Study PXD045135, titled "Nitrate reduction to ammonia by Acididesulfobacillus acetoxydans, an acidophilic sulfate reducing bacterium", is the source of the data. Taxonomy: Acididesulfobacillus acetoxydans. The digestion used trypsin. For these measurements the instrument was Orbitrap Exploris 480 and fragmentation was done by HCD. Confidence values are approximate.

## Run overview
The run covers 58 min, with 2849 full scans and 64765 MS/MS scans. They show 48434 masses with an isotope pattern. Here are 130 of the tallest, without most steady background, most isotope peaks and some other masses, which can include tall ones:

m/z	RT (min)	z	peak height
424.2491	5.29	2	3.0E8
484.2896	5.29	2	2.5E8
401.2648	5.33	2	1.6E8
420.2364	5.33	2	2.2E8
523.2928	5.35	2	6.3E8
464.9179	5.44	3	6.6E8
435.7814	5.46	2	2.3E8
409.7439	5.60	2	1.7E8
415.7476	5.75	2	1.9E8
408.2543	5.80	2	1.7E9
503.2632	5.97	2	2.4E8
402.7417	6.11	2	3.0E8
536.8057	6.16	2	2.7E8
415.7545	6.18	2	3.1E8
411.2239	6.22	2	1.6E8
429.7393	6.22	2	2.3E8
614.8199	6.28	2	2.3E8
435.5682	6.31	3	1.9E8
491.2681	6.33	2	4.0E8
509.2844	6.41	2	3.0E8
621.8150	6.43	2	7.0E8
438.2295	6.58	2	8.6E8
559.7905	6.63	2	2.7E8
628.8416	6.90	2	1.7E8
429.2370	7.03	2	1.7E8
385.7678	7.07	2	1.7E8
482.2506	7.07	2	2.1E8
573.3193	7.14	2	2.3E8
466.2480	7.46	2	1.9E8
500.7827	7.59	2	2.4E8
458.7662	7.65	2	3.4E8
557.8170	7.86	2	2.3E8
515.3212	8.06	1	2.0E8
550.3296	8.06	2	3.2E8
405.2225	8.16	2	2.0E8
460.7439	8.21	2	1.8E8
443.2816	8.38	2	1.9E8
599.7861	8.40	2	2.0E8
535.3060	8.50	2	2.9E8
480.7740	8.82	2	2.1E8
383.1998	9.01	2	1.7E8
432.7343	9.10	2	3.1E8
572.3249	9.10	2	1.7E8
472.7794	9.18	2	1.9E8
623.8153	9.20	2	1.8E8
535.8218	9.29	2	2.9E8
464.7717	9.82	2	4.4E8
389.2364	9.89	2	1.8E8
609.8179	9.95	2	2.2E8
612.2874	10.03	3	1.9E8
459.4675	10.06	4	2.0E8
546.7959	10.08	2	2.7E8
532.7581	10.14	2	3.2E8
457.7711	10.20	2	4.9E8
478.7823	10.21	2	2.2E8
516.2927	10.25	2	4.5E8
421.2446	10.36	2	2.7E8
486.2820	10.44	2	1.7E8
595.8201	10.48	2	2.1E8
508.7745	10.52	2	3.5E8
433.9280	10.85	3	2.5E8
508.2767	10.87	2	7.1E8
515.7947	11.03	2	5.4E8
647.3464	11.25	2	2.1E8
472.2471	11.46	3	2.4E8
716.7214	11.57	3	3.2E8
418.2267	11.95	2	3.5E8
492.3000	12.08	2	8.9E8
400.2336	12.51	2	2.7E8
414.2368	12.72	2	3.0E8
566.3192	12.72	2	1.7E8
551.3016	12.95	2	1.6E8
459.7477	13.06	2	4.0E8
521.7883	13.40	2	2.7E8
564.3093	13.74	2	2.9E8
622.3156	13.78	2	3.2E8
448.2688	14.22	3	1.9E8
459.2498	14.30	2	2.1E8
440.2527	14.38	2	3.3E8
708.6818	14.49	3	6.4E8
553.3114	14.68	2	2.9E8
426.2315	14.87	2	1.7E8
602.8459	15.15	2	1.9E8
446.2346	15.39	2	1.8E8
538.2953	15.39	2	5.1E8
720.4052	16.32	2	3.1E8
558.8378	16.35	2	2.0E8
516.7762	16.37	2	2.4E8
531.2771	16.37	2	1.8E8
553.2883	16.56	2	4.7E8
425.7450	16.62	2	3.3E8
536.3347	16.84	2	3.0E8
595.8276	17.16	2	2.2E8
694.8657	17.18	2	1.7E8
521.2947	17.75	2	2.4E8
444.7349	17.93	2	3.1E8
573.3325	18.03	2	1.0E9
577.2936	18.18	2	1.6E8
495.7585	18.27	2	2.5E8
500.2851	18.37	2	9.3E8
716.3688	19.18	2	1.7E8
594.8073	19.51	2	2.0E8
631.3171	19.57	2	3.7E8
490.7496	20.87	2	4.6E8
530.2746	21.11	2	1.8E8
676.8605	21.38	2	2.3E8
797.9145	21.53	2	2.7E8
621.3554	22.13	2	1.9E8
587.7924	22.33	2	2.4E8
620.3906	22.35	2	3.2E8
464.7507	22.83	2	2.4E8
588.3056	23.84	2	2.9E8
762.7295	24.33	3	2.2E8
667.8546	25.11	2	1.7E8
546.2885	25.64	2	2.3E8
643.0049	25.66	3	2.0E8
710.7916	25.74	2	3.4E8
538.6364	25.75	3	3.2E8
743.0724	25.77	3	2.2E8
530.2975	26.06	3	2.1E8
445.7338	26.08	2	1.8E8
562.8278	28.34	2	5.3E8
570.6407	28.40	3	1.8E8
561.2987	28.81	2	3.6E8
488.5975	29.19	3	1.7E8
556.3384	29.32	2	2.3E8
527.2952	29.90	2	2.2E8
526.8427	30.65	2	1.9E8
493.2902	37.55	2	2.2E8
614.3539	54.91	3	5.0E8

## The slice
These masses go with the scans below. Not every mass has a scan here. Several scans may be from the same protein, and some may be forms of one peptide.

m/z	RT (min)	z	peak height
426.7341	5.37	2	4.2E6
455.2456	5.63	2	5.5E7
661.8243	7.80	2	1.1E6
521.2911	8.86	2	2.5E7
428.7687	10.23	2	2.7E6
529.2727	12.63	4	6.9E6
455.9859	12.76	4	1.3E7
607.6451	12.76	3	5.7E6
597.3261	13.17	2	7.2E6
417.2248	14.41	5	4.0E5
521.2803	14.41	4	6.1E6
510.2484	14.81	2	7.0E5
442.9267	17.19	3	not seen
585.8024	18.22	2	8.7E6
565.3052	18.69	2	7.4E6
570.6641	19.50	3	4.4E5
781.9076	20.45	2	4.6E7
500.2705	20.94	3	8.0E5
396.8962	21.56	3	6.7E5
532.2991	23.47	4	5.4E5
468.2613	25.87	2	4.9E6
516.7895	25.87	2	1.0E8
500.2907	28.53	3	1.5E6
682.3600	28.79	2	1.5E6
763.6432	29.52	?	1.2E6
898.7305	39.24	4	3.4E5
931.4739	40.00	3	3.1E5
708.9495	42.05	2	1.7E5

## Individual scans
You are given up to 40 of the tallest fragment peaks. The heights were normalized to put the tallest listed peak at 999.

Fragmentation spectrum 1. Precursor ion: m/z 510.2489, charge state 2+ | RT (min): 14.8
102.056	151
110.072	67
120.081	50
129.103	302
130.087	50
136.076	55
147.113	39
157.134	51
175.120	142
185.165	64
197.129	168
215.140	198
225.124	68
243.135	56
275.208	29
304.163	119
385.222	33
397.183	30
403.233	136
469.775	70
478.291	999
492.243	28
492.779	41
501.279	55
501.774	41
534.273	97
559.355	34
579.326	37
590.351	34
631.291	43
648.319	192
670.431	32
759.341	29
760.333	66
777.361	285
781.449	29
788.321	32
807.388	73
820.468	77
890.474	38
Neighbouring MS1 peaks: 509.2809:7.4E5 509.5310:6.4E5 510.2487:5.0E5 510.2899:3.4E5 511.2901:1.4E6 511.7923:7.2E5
Assignments: 175.12 [y1]; 304.16 [y2]; 403.23 [y3]; 534.27 [y4]; 648.32 [y5]; 777.36 [y6]; 243.14 [b2]; 385.22 [y3-H2O]; 631.29 [y5-NH3]; 760.33 [y6-NH3]; 225.12 [b2-H2O]; 102.06 [a1]; 215.14 [a2]
Hits:
1. ELENMVER (99%)
Protein: HTH-type transcriptional regulatory protein TyrR (DEACI_1796, A0A8S0VWR4)

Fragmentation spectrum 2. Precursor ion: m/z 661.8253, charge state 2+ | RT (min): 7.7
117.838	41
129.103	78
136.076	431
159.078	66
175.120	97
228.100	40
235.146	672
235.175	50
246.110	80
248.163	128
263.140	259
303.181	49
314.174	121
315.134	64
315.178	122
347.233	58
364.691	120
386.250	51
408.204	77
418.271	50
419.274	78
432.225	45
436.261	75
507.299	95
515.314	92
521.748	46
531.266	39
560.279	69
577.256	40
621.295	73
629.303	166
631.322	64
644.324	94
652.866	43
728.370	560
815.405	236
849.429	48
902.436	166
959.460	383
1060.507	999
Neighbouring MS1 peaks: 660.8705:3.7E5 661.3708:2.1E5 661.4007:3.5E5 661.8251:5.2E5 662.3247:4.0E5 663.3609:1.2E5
Assignments: 175.12 [y1]; 303.18 [y3]; 432.23 [y4]; 560.28 [y5]; 631.32 [y6]; 728.37 [y7]; 364.69 [y7++]; 815.41 [y8]; 408.20 [y8++]; 902.44 [y9]; 959.46 [y10]; 1060.51 [y11]; 263.14 [b2]; 521.75 [y11-H2O++]; 577.26 [b6-H2O]; 235.15 [a2]; 159.08 [internal-TG]; 228.10 [internal-TGS-H2O]; 246.11 [internal-TGS]; 315.13 [internal-QEG]; 136.08 [imm. Y]
Hits:
1. YVTGSSPAQEGAR (99%)
Protein: CRISPR-associated protein TM1802 (DEACI_0127, A0A8S0Y048)

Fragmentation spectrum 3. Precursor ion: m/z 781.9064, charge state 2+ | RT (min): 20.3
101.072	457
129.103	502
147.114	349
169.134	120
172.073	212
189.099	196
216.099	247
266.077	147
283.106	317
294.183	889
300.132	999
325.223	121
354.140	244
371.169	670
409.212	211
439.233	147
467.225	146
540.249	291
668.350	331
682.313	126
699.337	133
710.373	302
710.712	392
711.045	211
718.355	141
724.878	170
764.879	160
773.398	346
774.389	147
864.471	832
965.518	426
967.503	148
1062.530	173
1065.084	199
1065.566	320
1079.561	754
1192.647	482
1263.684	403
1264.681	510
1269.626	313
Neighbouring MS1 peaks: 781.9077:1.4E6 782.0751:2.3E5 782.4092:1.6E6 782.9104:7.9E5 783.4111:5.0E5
Assignments: 147.11 [y1]; 294.18 [y2]; 409.21 [y3]; 540.25 [y4]; 668.35 [y5]; 864.47 [y7]; 965.52 [y8]; 1079.56 [y9]; 1192.65 [y10]; 1263.68 [y11]; 172.07 [b2]; 300.13 [b3]; 371.17 [b4]; 1269.63 [b12]; 129.10 [y1-H2O]; 1062.53 [y9-NH3]; 283.11 [b3-NH3]; 354.14 [b4-NH3]; 467.23 [b5-NH3]; 682.31 [b7-NH3]; 773.40 [precursor-NH3++]; 216.10 [internal-NT]; 325.22 [internal-PVK]; 101.07 [imm. Q]; 1264.68 [y11 M+1]
Hits:
1. NGQALNTPVKMDFK (99%)
Protein: YtkA-like (DEACI_0716, A0A8S0XV77)

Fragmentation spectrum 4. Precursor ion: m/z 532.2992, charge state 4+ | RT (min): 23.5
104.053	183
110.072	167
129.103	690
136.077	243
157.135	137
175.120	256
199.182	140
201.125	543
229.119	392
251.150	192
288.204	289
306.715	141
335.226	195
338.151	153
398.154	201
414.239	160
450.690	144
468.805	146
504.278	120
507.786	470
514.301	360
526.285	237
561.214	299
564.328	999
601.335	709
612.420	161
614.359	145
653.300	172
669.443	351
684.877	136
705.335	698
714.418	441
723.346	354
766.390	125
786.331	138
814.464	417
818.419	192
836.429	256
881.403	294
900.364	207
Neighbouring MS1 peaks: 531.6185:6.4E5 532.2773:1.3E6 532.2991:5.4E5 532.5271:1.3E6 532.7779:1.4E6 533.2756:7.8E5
Assignments: 175.12 [y1]; 612.42 [y5]; 306.72 [y5++]; 669.44 [y6]; 335.23 [y6++]; 468.81 [y9++]; 104.05 [imm. M]
Hits:
1. LPFMKPSGNMSPAVGPVIKR (60%)
Protein: CRISPR-associated protein TM1802 (DEACI_0127, A0A8S0Y048), if the peptide is right
Likely also present: MEHYPQNVLGDKLSPELR/4 at m/z 532.28, with 288.20 [y2]; 398.15 [b3]; 514.30 [y4]; 561.21 [b4]; 601.34 [y5]; 714.42 [y6]; 786.33 [b6]

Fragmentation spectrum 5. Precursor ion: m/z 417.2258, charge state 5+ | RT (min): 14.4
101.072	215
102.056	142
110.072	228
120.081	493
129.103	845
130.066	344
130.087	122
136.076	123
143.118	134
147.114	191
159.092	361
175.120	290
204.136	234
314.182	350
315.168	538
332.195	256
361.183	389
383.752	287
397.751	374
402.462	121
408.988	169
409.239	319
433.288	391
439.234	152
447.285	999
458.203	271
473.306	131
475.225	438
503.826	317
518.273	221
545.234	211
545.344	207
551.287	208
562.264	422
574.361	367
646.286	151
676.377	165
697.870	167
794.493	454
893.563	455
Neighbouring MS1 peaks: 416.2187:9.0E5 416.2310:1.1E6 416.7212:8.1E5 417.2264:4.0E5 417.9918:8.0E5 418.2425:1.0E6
Assignments: 147.11 [y1]; 204.14 [y2]; 332.20 [y3]; 697.87 [b13++]; 551.29 [b15+++]; 129.10 [y1-H2O]; 130.09 [y1-NH3]; 315.17 [y3-NH3]; 101.07 [a2]; 102.06 [imm. E]; 110.07 [imm. H]; 159.09 [imm. W]
Hits:
1. GAEHPHLAQKPEVWAVQGK (90%)
Protein: Large ribosomal subunit protein uL13 (rplM, A0A8S0XVB5)
Likely also present: AKERPLVVLTSNGER/4 at m/z 417.99, with 175.12 [y1]; 361.18 [y3]; 562.26 [y5]; 794.49 [b7]; 893.56 [b8]

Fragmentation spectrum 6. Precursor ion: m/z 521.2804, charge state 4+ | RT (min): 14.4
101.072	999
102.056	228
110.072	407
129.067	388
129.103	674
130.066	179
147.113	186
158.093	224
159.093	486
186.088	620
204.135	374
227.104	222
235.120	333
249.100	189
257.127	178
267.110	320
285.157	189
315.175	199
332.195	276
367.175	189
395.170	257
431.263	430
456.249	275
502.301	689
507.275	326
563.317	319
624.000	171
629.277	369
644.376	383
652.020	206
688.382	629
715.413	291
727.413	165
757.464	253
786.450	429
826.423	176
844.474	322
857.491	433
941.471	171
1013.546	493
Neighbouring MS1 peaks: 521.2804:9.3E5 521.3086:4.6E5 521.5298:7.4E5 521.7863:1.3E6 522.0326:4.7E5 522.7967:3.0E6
Same neutral mass as scan 5, at another charge and at about the same time. Recurring here: scan 5's y1, y2 and y3.
Assignments: 147.11 [y1]; 204.14 [y2]; 332.20 [y3]; 431.26 [y4]; 502.30 [y5]; 688.38 [y6]; 1013.55 [y9]; 507.28 [y9++]; 727.41 [y13++]; 844.47 [y15++]; 563.32 [y15+++]; 652.02 [y17+++]; 129.07 [b2]; 395.17 [b4]; 629.28 [b6]; 941.47 [b9]; 826.42 [b15++]; 129.10 [y1-H2O]; 101.07 [a2]; 367.18 [a4]; 227.10 [internal-PE]; 235.12 [internal-HP]; 249.10 [internal-EH-H2O]; 267.11 [internal-EH]; 285.16 [internal-VQG]; 102.06 [imm. E]; 110.07 [imm. H]; 159.09 [imm. W]
Hits:
1. GAEHPHLAQKPEVWAVQGK (99%)
Protein: Large ribosomal subunit protein uL13 (rplM, A0A8S0XVB5)
Likely also present: NAAAGLNLGGGK/2 at m/z 521.79, with 186.09 [b2]; 257.13 [b3]; 715.41 [y8]; 786.45 [y9]; 857.49 [y10]

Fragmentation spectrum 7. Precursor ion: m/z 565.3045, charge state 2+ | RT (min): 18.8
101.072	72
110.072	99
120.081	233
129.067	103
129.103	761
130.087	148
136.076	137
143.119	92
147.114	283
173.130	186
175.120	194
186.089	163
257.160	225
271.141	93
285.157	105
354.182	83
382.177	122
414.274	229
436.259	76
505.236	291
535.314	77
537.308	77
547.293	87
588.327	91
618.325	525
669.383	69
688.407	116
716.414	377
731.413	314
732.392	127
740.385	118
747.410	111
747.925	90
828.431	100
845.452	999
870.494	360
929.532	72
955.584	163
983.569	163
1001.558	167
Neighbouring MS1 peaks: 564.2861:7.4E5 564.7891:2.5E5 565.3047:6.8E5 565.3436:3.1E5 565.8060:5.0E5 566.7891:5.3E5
Assignments: 175.12 [y1]; 505.24 [y4]; 618.33 [y5]; 731.41 [y6]; 845.45 [y7]; 1001.56 [y9]; 129.07 [b2]; 186.09 [b3]; 285.16 [b4]; 828.43 [y7-NH3]; 382.18 [b5-NH3]; 101.07 [a2]; 257.16 [a4]; 271.14 [internal-GVN]
Hits:
1. GAGVNLLNTDR (99%)
Protein: CRISPR-associated protein TM1802 (DEACI_0127, A0A8S0Y048)

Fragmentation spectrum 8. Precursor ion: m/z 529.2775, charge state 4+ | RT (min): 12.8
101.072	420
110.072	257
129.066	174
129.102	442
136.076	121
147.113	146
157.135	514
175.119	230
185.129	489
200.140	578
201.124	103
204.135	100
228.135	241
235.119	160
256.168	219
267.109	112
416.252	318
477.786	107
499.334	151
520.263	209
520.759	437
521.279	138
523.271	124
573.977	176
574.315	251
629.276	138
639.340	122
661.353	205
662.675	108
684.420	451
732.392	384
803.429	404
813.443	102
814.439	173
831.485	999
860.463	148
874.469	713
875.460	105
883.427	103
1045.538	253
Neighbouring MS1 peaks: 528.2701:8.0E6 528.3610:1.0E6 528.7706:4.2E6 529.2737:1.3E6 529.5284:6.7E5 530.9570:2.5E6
Assignments: 147.11 [y1]; 204.14 [y2]; 1045.54 [y9]; 523.27 [y9++]; 860.46 [y15++]; 573.98 [y15+++]; 662.68 [y17+++]; 129.07 [b2]; 629.28 [b6]; 129.10 [y1-H2O]; 803.43 [y14-NH3++]; 101.07 [a2]; 110.07 [imm. H]; 574.32 [y15+++ M+1]
Hits:
1. GAEHPHLAQKPEVW[Dioxidation]AVQGK (35%)
Protein: Large ribosomal subunit protein uL13 (rplM, A0A8S0XVB5), if the peptide is right

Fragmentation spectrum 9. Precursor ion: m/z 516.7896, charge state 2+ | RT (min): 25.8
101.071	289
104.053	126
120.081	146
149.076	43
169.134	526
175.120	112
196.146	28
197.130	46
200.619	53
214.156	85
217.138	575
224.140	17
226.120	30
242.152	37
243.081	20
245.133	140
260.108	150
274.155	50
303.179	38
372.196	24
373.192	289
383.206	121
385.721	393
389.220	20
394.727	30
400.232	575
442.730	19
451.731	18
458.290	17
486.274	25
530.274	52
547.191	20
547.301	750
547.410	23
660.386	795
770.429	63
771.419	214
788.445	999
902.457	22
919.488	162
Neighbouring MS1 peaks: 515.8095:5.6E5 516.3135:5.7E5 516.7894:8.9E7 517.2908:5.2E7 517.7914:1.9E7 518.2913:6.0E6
Assignments: 175.12 [y1]; 303.18 [y2]; 400.23 [y3]; 547.30 [y4]; 274.16 [y4++]; 660.39 [y5]; 788.45 [y6]; 394.73 [y6++]; 919.49 [y7]; 245.13 [b2]; 373.19 [b3]; 486.27 [b4]; 383.21 [y3-NH3]; 530.27 [y4-NH3]; 771.42 [y6-NH3]; 902.46 [y7-NH3]; 451.73 [y7-NH3++]; 217.14 [a2]; 214.16 [internal-QI-CO]; 226.12 [internal-PQ]; 242.15 [internal-QI]; 260.11 [internal-MQ]; 389.22 [internal-QIF]; 101.07 [imm. Q]; 104.05 [imm. M]; 120.08 [imm. F]
Hits:
1. LMQIFPQR (99%)
Protein: Large ribosomal subunit protein uL13 (rplM, A0A8S0XVB5)

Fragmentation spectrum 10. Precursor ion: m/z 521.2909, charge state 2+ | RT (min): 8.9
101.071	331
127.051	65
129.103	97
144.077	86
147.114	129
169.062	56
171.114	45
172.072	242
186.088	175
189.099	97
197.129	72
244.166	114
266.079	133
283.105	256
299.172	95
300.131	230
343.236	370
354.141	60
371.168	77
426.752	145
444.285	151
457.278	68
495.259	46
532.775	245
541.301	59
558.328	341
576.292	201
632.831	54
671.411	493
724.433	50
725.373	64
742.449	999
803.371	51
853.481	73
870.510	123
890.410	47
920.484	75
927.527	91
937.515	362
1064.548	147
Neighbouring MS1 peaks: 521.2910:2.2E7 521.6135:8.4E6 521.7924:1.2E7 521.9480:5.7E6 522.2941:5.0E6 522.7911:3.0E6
Relative to scan 3, the neutral mass is about 521.23 Da lighter. The peaks in common include that scan's b2, b3, b4 and y1. Shifted by that mass: that scan's y7 to 343.24 (y3 here), y8 to 444.29 (y4 here), y9 to 558.33 (y5 here), y10 to 671.41 (y6 here), y11 to 742.45 (y7 here).
Assignments: 147.11 [y1]; 343.24 [y3]; 444.29 [y4]; 558.33 [y5]; 671.41 [y6]; 742.45 [y7]; 870.51 [y8]; 927.53 [y9]; 172.07 [b2]; 300.13 [b3]; 371.17 [b4]; 129.10 [y1-H2O]; 541.30 [y5-NH3]; 724.43 [y7-H2O]; 853.48 [y8-NH3]; 426.75 [y8-H2O++]; 283.11 [b3-NH3]; 354.14 [b4-NH3]; 144.08 [a2]; 186.09 [internal-GQ]; 197.13 [internal-PV]; 299.17 [internal-ALN]; 101.07 [imm. Q]
Hits:
1. NGQALNTPVK (99%)
Protein: YtkA-like (DEACI_0716, A0A8S0XV77)

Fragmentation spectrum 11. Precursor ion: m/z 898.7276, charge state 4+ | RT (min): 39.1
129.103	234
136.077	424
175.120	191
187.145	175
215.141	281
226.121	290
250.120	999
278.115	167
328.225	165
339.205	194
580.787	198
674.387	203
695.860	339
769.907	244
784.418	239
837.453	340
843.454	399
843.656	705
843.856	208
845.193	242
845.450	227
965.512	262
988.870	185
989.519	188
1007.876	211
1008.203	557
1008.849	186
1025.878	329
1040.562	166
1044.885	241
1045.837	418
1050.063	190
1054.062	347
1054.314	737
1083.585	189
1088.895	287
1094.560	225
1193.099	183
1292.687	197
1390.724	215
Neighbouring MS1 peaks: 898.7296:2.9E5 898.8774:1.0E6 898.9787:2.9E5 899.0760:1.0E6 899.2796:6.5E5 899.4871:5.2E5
Assignments: nothing assigned
Hits: no reliable match

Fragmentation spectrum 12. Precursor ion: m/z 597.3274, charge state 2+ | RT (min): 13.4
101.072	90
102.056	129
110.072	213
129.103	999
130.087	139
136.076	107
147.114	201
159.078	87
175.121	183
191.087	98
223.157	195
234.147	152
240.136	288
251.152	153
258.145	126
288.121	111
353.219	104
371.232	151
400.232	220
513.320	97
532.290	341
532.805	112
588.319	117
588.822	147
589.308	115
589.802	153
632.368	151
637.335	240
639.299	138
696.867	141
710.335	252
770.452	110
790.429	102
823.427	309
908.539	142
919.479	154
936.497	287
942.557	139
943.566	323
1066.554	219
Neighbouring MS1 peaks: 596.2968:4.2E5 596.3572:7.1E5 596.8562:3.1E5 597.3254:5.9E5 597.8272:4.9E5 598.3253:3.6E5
Assignments: 147.11 [y1]; 639.30 [y5]; 710.34 [y6]; 823.43 [y7]; 936.50 [y8]; 532.81 [y9++]; 258.15 [b2]; 371.23 [b3]; 129.10 [y1-H2O]; 130.09 [y1-NH3]; 919.48 [y8-NH3]; 240.14 [b2-H2O]; 353.22 [b3-H2O]; 102.06 [a1]; 588.32 [precursor-H2O++]; 588.82 [precursor-NH3++]; 136.08 [imm. Y]
Hits:
1. EKLLAYEAEK (99%)
Protein: CRISPR-associated protein TM1802 (DEACI_0127, A0A8S0Y048)

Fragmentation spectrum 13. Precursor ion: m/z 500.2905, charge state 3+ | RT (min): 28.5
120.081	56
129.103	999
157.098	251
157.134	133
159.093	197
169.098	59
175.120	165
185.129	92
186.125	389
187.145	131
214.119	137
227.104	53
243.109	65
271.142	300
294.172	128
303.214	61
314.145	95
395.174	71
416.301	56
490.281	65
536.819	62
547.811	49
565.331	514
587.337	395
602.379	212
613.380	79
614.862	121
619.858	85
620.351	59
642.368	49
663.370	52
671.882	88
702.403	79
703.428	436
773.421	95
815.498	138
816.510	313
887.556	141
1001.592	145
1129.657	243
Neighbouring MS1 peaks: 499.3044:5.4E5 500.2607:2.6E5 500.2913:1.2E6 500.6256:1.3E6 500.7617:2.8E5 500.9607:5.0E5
Assignments: 175.12 [y1]; 303.21 [y2]; 416.30 [y3]; 602.38 [y4]; 703.43 [y5]; 816.51 [y6]; 887.56 [y7]; 1001.59 [y8]; 536.82 [y9++]; 1129.66 [y10]; 565.33 [y10++]; 614.86 [y11++]; 671.88 [y12++]; 157.10 [b2]; 271.14 [b3]; 663.37 [y12-NH3++]; 129.10 [a2]; 157.13 [internal-AL-CO]; 185.13 [internal-AL]; 186.13 [internal-VN-CO]; 214.12 [internal-VN]; 243.11 [internal-GAN]; 314.15 [internal-GANA]; 159.09 [imm. W]
Hits:
1. GVNVGANALTWLKR (99%)
Protein: CRISPR-associated protein TM1802 (DEACI_0127, A0A8S0Y048)

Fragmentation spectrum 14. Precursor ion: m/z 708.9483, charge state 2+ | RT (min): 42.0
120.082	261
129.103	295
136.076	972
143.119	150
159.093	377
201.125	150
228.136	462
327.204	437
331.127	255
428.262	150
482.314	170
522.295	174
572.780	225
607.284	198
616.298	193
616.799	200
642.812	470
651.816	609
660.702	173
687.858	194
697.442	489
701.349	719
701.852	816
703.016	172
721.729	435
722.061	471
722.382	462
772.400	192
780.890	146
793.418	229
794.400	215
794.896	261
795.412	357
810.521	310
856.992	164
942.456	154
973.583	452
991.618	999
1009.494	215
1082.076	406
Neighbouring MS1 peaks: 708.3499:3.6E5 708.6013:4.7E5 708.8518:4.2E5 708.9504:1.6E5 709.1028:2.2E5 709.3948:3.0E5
Assignments: 482.31 [y4]; 991.62 [y8]; 228.14 [b2]; 327.20 [b3]; 159.09 [imm. W]
Hits:
1. LNVVPIWIPPLR (50%)
Protein: HTH-type transcriptional regulatory protein TyrR (DEACI_1796, A0A8S0VWR4), if the peptide is right
Likely also present: TGGDIYIGIVGPVR/2 at m/z 708.91, with 331.13 [b4]; 428.26 [y4]; 810.52 [y8]; 973.58 [y9]

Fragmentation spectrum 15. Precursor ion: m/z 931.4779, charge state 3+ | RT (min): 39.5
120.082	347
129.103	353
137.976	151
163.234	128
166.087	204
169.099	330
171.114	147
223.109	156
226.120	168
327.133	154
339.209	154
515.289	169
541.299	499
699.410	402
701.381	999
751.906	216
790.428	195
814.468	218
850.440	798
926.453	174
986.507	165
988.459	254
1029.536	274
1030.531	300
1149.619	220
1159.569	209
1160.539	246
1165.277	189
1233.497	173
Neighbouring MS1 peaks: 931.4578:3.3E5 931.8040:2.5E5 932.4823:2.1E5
Assignments: 850.44 [y7]; 1149.62 [y10]; 751.91 [y13++]; 1030.53 [b10]; 129.10 [y1-H2O]
Hits:
1. NGITVEMAITPYPQQSLVPNTYDLK (60%)
Protein: YtkA-like (DEACI_0716, A0A8S0XV77), if the peptide is right

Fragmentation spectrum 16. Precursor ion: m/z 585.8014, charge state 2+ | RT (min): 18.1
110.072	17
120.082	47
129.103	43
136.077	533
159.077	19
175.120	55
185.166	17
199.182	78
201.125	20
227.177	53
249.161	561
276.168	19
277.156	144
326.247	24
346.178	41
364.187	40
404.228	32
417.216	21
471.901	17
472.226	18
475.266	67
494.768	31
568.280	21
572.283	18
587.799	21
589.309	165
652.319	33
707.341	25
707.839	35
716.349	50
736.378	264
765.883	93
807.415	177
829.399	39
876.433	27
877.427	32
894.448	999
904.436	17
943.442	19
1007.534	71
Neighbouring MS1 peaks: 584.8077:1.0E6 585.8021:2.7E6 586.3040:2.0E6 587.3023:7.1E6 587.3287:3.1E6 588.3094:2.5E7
Assignments: 175.12 [y1]; 276.17 [y2]; 404.23 [y3]; 475.27 [y4]; 589.31 [y5]; 736.38 [y6]; 807.42 [y7]; 894.45 [y8]; 1007.53 [y9]; 277.16 [b2]; 364.19 [b3]; 572.28 [y5-NH3]; 876.43 [y8-H2O]; 346.18 [b3-H2O]; 417.22 [b4-H2O]; 877.43 [b8-H2O]; 249.16 [a2]; 159.08 [internal-SA]; 201.13 [internal-LS]; 120.08 [imm. F]; 136.08 [imm. Y]
Hits:
1. YLSAFNAQTR (99%)
Protein: CRISPR-associated protein TM1802 (DEACI_0127, A0A8S0Y048)

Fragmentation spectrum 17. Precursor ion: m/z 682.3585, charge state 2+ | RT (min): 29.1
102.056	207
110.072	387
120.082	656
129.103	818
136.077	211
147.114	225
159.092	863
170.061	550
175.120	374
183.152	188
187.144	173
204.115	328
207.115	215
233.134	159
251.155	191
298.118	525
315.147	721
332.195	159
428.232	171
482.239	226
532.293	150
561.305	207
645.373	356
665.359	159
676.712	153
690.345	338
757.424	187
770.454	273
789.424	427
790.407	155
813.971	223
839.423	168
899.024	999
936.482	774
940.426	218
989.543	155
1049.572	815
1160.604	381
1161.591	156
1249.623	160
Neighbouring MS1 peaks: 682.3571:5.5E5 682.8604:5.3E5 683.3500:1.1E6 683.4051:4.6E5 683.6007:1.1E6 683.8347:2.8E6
Assignments: 147.11 [y1]; 332.20 [y3]; 561.31 [y5]; 690.35 [y6]; 789.42 [y7]; 936.48 [y8]; 1049.57 [y9]; 315.15 [b2]; 428.23 [b3]; 129.10 [y1-H2O]; 1160.60 [y10-NH3]; 298.12 [b2-NH3]; 102.06 [imm. E]; 120.08 [imm. F]; 159.09 [imm. W]
Hits:
1. WQIFVETQGQK (99%)
Protein: YtkA-like (DEACI_0716, A0A8S0XV77)

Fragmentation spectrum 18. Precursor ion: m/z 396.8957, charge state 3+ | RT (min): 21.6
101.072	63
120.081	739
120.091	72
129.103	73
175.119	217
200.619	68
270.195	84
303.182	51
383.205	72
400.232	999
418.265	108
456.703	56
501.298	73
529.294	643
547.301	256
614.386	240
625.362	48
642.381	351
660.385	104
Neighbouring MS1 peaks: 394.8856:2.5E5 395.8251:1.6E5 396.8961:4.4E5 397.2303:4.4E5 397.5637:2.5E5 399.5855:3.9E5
Compared with scan 9, the neutral mass is about 156.10 Da heavier. The peaks in common include scan 9's y1, y2, y3, y4 and y5. Moved by the same mass: scan 9's b3 to 529.29 (b4 here), b4 to 642.38 (b5 here).
Assignments: 175.12 [y1]; 303.18 [y2]; 400.23 [y3]; 200.62 [y3++]; 547.30 [y4]; 660.39 [y5]; 270.20 [b2]; 529.29 [b4]; 642.38 [b5]; 383.21 [y3-NH3]; 625.36 [b5-NH3]; 501.30 [a4]; 614.39 [a5]; 101.07 [imm. Q]; 120.08 [imm. F]
Hits:
1. RLMQIFPQR (99%)
Protein: Large ribosomal subunit protein uL13 (rplM, A0A8S0XVB5)

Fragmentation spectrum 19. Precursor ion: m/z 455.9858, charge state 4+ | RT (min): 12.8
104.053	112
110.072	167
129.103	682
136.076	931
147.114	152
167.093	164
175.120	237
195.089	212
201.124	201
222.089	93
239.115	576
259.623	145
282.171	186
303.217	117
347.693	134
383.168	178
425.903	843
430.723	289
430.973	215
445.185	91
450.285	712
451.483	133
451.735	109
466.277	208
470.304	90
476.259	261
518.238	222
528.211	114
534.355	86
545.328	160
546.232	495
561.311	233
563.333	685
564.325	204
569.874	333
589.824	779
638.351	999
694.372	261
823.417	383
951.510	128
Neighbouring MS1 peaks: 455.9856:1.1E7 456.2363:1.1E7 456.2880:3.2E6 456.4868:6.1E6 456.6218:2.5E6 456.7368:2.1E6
Assignments: 175.12 [y1]; 303.22 [y2]; 466.28 [y3]; 563.33 [y4]; 282.17 [y4++]; 694.37 [y5]; 347.69 [y5++]; 823.42 [y6]; 951.51 [y7]; 476.26 [y7++]; 561.31 [y9++]; 589.82 [y10++]; 638.35 [y11++]; 425.90 [y11+++]; 430.72 [y15++++]; 239.12 [b2]; 383.17 [b4]; 546.23 [b5]; 518.24 [a5]; 451.48 [precursor-H2O++++]; 451.74 [precursor-NH3++++]; 445.19 [internal-HSGY]; 104.05 [imm. M]; 110.07 [imm. H]; 136.08 [imm. Y]; 430.97 [y15++++ M+1]
Hits:
1. THSGYPGGLKEMPYKR (99%)
Protein: Large ribosomal subunit protein uL13 (rplM, A0A8S0XVB5)

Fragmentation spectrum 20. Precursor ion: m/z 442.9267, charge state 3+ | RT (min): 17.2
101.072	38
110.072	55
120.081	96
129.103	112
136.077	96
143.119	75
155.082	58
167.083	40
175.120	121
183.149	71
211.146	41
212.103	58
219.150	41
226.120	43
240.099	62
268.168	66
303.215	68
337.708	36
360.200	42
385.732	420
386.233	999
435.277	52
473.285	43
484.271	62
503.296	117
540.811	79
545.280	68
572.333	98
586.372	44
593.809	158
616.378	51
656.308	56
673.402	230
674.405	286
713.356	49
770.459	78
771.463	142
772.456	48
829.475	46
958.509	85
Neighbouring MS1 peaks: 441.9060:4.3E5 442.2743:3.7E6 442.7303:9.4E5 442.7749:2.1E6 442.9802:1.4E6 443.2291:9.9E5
Assignments: 175.12 [y1]; 484.27 [y8++]; 540.81 [y9++]; 219.15 [a2]; 110.07 [imm. H]; 120.08 [imm. F]
Hits:
1. VFLADDHKILR (80%)
Protein: Stage 0 sporulation protein A homolog (DEACI_0024, A0A8S0WDP1), if the peptide is right

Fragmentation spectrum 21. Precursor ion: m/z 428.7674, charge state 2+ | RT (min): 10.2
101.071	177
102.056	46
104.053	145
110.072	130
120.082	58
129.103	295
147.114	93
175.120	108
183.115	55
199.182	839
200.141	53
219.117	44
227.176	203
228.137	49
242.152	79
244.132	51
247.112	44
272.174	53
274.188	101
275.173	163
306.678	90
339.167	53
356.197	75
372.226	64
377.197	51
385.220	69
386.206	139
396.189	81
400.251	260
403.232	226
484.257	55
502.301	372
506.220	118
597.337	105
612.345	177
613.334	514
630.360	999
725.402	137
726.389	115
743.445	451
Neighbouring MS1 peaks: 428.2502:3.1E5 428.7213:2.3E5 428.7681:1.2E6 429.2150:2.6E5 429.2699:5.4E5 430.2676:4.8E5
Assignments: 147.11 [y1]; 275.17 [y3]; 403.23 [y4]; 502.30 [y5]; 630.36 [y6]; 743.45 [y7]; 372.23 [y7++]; 227.18 [b2]; 129.10 [y1-H2O]; 200.14 [y2-H2O]; 385.22 [y4-H2O]; 386.21 [y4-NH3]; 613.33 [y6-NH3]; 199.18 [a2]; 228.14 [internal-QV]; 242.15 [internal-LQ]; 356.20 [internal-QVQ]; 101.07 [imm. Q]
Hits:
1. LLQVQGAK (99%)
Protein: CRISPR-associated protein TM1802 (DEACI_0127, A0A8S0Y048)

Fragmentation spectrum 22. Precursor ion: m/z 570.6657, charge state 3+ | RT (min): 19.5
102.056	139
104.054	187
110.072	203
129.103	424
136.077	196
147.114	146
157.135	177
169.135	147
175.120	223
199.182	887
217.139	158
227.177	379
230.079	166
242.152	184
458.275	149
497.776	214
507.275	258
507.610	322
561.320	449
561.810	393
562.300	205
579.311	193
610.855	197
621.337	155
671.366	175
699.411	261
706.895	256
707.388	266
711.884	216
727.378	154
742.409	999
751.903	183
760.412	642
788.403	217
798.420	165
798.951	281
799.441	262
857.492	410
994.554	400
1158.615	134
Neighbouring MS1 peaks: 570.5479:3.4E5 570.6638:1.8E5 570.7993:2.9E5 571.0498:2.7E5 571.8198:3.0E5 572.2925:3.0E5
Assignments: 175.12 [y1]; 699.41 [y6]; 857.49 [y8]; 994.55 [y9]; 497.78 [y9++]; 579.31 [y10++]; 671.37 [y12++]; 706.90 [y13++]; 742.41 [y14++]; 798.95 [y15++]; 227.18 [b2]; 199.18 [a2]; 102.06 [imm. E]; 110.07 [imm. H]; 136.08 [imm. Y]
Hits:
1. LLAAAIYHGTPIGEKR (99%)
Protein: CRISPR-associated protein TM1802 (DEACI_0127, A0A8S0Y048)

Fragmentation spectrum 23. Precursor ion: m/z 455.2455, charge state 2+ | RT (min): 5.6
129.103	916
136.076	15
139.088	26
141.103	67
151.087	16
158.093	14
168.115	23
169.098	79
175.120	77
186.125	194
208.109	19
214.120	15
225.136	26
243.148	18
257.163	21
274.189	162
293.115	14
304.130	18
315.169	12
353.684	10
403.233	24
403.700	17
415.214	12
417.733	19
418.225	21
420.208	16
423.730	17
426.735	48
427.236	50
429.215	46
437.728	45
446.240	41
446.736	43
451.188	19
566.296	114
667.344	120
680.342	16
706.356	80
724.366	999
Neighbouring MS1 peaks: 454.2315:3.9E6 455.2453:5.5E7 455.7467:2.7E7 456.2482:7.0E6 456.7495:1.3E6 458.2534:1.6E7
Assignments: 175.12 [y1]; 274.19 [y2]; 403.23 [y3]; 566.30 [y4]; 667.34 [y5]; 724.37 [y6]; 426.74 [y7++]; 186.13 [b2]; 243.15 [b3]; 158.09 [y1-NH3]; 257.16 [y2-NH3]; 706.36 [y6-H2O]; 353.68 [y6-H2O++]; 417.73 [y7-H2O++]; 418.23 [y7-NH3++]; 168.12 [b2-H2O]; 169.10 [b2-NH3]; 225.14 [b3-H2O]; 446.24 [precursor-H2O++]; 446.74 [precursor-NH3++]; 293.12 [internal-YE]; 451.19 [internal-GTYE]; 136.08 [imm. Y]; 427.24 [y7++ M+1]
Hits:
1. GKGTYEVR (99%)
Protein: YtkA-like (DEACI_0716, A0A8S0XV77)

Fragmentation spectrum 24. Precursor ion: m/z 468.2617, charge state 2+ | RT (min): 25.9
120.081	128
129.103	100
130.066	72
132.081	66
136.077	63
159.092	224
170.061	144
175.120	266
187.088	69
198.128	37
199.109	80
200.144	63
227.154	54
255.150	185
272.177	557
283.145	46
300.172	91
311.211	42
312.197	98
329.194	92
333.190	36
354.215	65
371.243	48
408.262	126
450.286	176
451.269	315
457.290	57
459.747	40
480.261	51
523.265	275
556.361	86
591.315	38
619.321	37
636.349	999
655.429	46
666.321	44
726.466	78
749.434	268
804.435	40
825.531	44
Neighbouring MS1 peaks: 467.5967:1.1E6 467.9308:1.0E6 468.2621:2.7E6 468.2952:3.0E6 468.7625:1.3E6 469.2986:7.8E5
Assignments: 175.12 [y1]; 523.27 [y4]; 636.35 [y5]; 749.43 [y6]; 300.17 [b2]; 619.32 [y5-NH3]; 272.18 [a2]; 459.75 [precursor-NH3++]; 136.08 [imm. Y]; 159.09 [imm. W]
Hits:
1. WILGYQR (99%)
Protein: PhoU domain protein (DEACI_0313, A0A8S0XAC3)
Likely also present: KDLAYFGEFGTR/3 at m/z 468.57, with 333.19 [y3]; 480.26 [y4]; 591.32 [b5]; 666.32 [y6]

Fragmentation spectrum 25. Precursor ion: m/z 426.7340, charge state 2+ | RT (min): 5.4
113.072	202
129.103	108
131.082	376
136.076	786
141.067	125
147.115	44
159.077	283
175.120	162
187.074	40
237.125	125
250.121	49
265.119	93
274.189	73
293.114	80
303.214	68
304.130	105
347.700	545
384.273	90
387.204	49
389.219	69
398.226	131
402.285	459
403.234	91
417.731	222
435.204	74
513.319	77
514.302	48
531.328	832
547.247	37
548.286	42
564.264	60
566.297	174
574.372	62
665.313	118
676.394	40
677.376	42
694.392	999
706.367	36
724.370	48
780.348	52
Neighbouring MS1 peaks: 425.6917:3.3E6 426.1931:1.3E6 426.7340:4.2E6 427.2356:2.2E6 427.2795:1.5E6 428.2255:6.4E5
Assignments: 147.12 [y1]; 303.21 [y2]; 402.29 [y3]; 531.33 [y4]; 694.39 [y5]; 347.70 [y5++]; 398.23 [y6++]; 159.08 [b2]; 129.10 [y1-H2O]; 384.27 [y3-H2O]; 513.32 [y4-H2O]; 514.30 [y4-NH3]; 389.22 [y6-H2O++]; 141.07 [b2-H2O]; 304.13 [b3-H2O]; 131.08 [a2]; 417.73 [precursor-H2O++]; 237.13 [internal-TY-CO]; 265.12 [internal-TY]; 293.11 [internal-YE]; 548.29 [internal-YEVR]; 136.08 [imm. Y]
Hits:
1. GTYEVRK (99%)
Protein: YtkA-like (DEACI_0716, A0A8S0XV77)

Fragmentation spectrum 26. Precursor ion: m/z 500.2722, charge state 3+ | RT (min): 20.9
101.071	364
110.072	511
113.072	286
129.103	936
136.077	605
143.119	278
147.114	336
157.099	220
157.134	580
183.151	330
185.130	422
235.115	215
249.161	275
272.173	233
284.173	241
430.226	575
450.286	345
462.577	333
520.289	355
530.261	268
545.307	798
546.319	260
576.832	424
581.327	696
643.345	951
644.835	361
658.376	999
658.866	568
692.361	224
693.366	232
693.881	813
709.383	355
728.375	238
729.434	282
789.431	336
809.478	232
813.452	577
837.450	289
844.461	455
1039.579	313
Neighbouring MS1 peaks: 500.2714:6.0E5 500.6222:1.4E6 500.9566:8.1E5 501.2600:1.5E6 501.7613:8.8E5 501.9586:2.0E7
Assignments: 147.11 [y1]; 450.29 [y3]; 581.33 [y4]; 709.38 [y5]; 837.45 [y7]; 644.84 [y11++]; 430.23 [y11+++]; 693.37 [y12++]; 462.58 [y12+++]; 129.10 [y1-H2O]; 692.36 [y5-NH3]; 183.15 [a2]; 101.07 [imm. Q]; 110.07 [imm. H]
Hits:
1. LPHNSLGAQMFRK (99%)
Protein: Large ribosomal subunit protein uL13 (rplM, A0A8S0XVB5)

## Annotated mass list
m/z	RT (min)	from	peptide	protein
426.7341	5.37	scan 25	GTYEVRK	YtkA-like (A0A8S0XV77)
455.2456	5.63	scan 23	GKGTYEVR	YtkA-like (A0A8S0XV77)
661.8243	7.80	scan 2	YVTGSSPAQEGAR	CRISPR-associated protein TM1802 (A0A8S0Y048)
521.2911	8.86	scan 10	NGQALNTPVK	YtkA-like (A0A8S0XV77)
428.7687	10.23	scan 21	LLQVQGAK	CRISPR-associated protein TM1802 (A0A8S0Y048)
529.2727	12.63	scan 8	GAEHPHLAQKPEVW[Dioxidation]AVQGK (only a guess)	rplM, if the peptide is right
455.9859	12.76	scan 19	THSGYPGGLKEMPYKR	rplM
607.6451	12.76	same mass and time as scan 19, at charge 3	THSGYPGGLKEMPYKR	rplM
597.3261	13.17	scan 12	EKLLAYEAEK	CRISPR-associated protein TM1802 (A0A8S0Y048)
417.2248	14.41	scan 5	GAEHPHLAQKPEVWAVQGK	rplM
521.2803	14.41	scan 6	GAEHPHLAQKPEVWAVQGK	rplM
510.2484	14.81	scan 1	ELENMVER	HTH-type transcriptional regulatory protein TyrR (A0A8S0VWR4)
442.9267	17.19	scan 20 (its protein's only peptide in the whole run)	VFLADDHKILR (uncertain)	Stage 0 sporulation protein A homolog (A0A8S0WDP1), if the peptide is right (rests on one peptide)
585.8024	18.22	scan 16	YLSAFNAQTR	CRISPR-associated protein TM1802 (A0A8S0Y048)
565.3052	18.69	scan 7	GAGVNLLNTDR	CRISPR-associated protein TM1802 (A0A8S0Y048)
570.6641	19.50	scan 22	LLAAAIYHGTPIGEKR	CRISPR-associated protein TM1802 (A0A8S0Y048)
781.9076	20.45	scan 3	NGQALNTPVKMDFK	YtkA-like (A0A8S0XV77)
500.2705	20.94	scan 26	LPHNSLGAQMFRK	rplM
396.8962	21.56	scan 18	RLMQIFPQR	rplM
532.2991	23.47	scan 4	LPFMKPSGNMSPAVGPVIKR (uncertain)	CRISPR-associated protein TM1802 (A0A8S0Y048), if the peptide is right
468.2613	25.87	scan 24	WILGYQR	PhoU domain protein (A0A8S0XAC3)
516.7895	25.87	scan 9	LMQIFPQR	rplM
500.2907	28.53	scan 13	GVNVGANALTWLKR	CRISPR-associated protein TM1802 (A0A8S0Y048)
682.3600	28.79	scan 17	WQIFVETQGQK	YtkA-like (A0A8S0XV77)
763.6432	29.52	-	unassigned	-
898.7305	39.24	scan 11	unassigned	-
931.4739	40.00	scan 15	NGITVEMAITPYPQQSLVPNTYDLK (uncertain)	YtkA-like (A0A8S0XV77), if the peptide is right
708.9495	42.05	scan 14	LNVVPIWIPPLR (only a guess)	HTH-type transcriptional regulatory protein TyrR (A0A8S0VWR4), if the peptide is right

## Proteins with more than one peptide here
- Scans 2, 7, 12, 13, 16, 21 and 22: 7 peptides of CRISPR-associated protein TM1802 (DEACI_0127, A0A8S0Y048). These scans cover residues 226-238, 256-266, 402-411, 466-481, 585-606 and 623-632 of its 687 residues. Scan 4 may belong here too.
- Scans 3, 10, 17, 23 and 25: 5 peptides of YtkA-like (DEACI_0716, A0A8S0XV77). These scans cover residues 79-92, 109-117 and 125-135 of its 152 residues. Scan 15 may belong here too.
- Scans 5, 6, 9, 18, 19 and 26: 5 peptides of Large ribosomal subunit protein uL13 (rplM, A0A8S0XVB5). These scans cover residues 76-99, 109-121 and 127-145 of its 150 residues. Scan 8 may belong here too.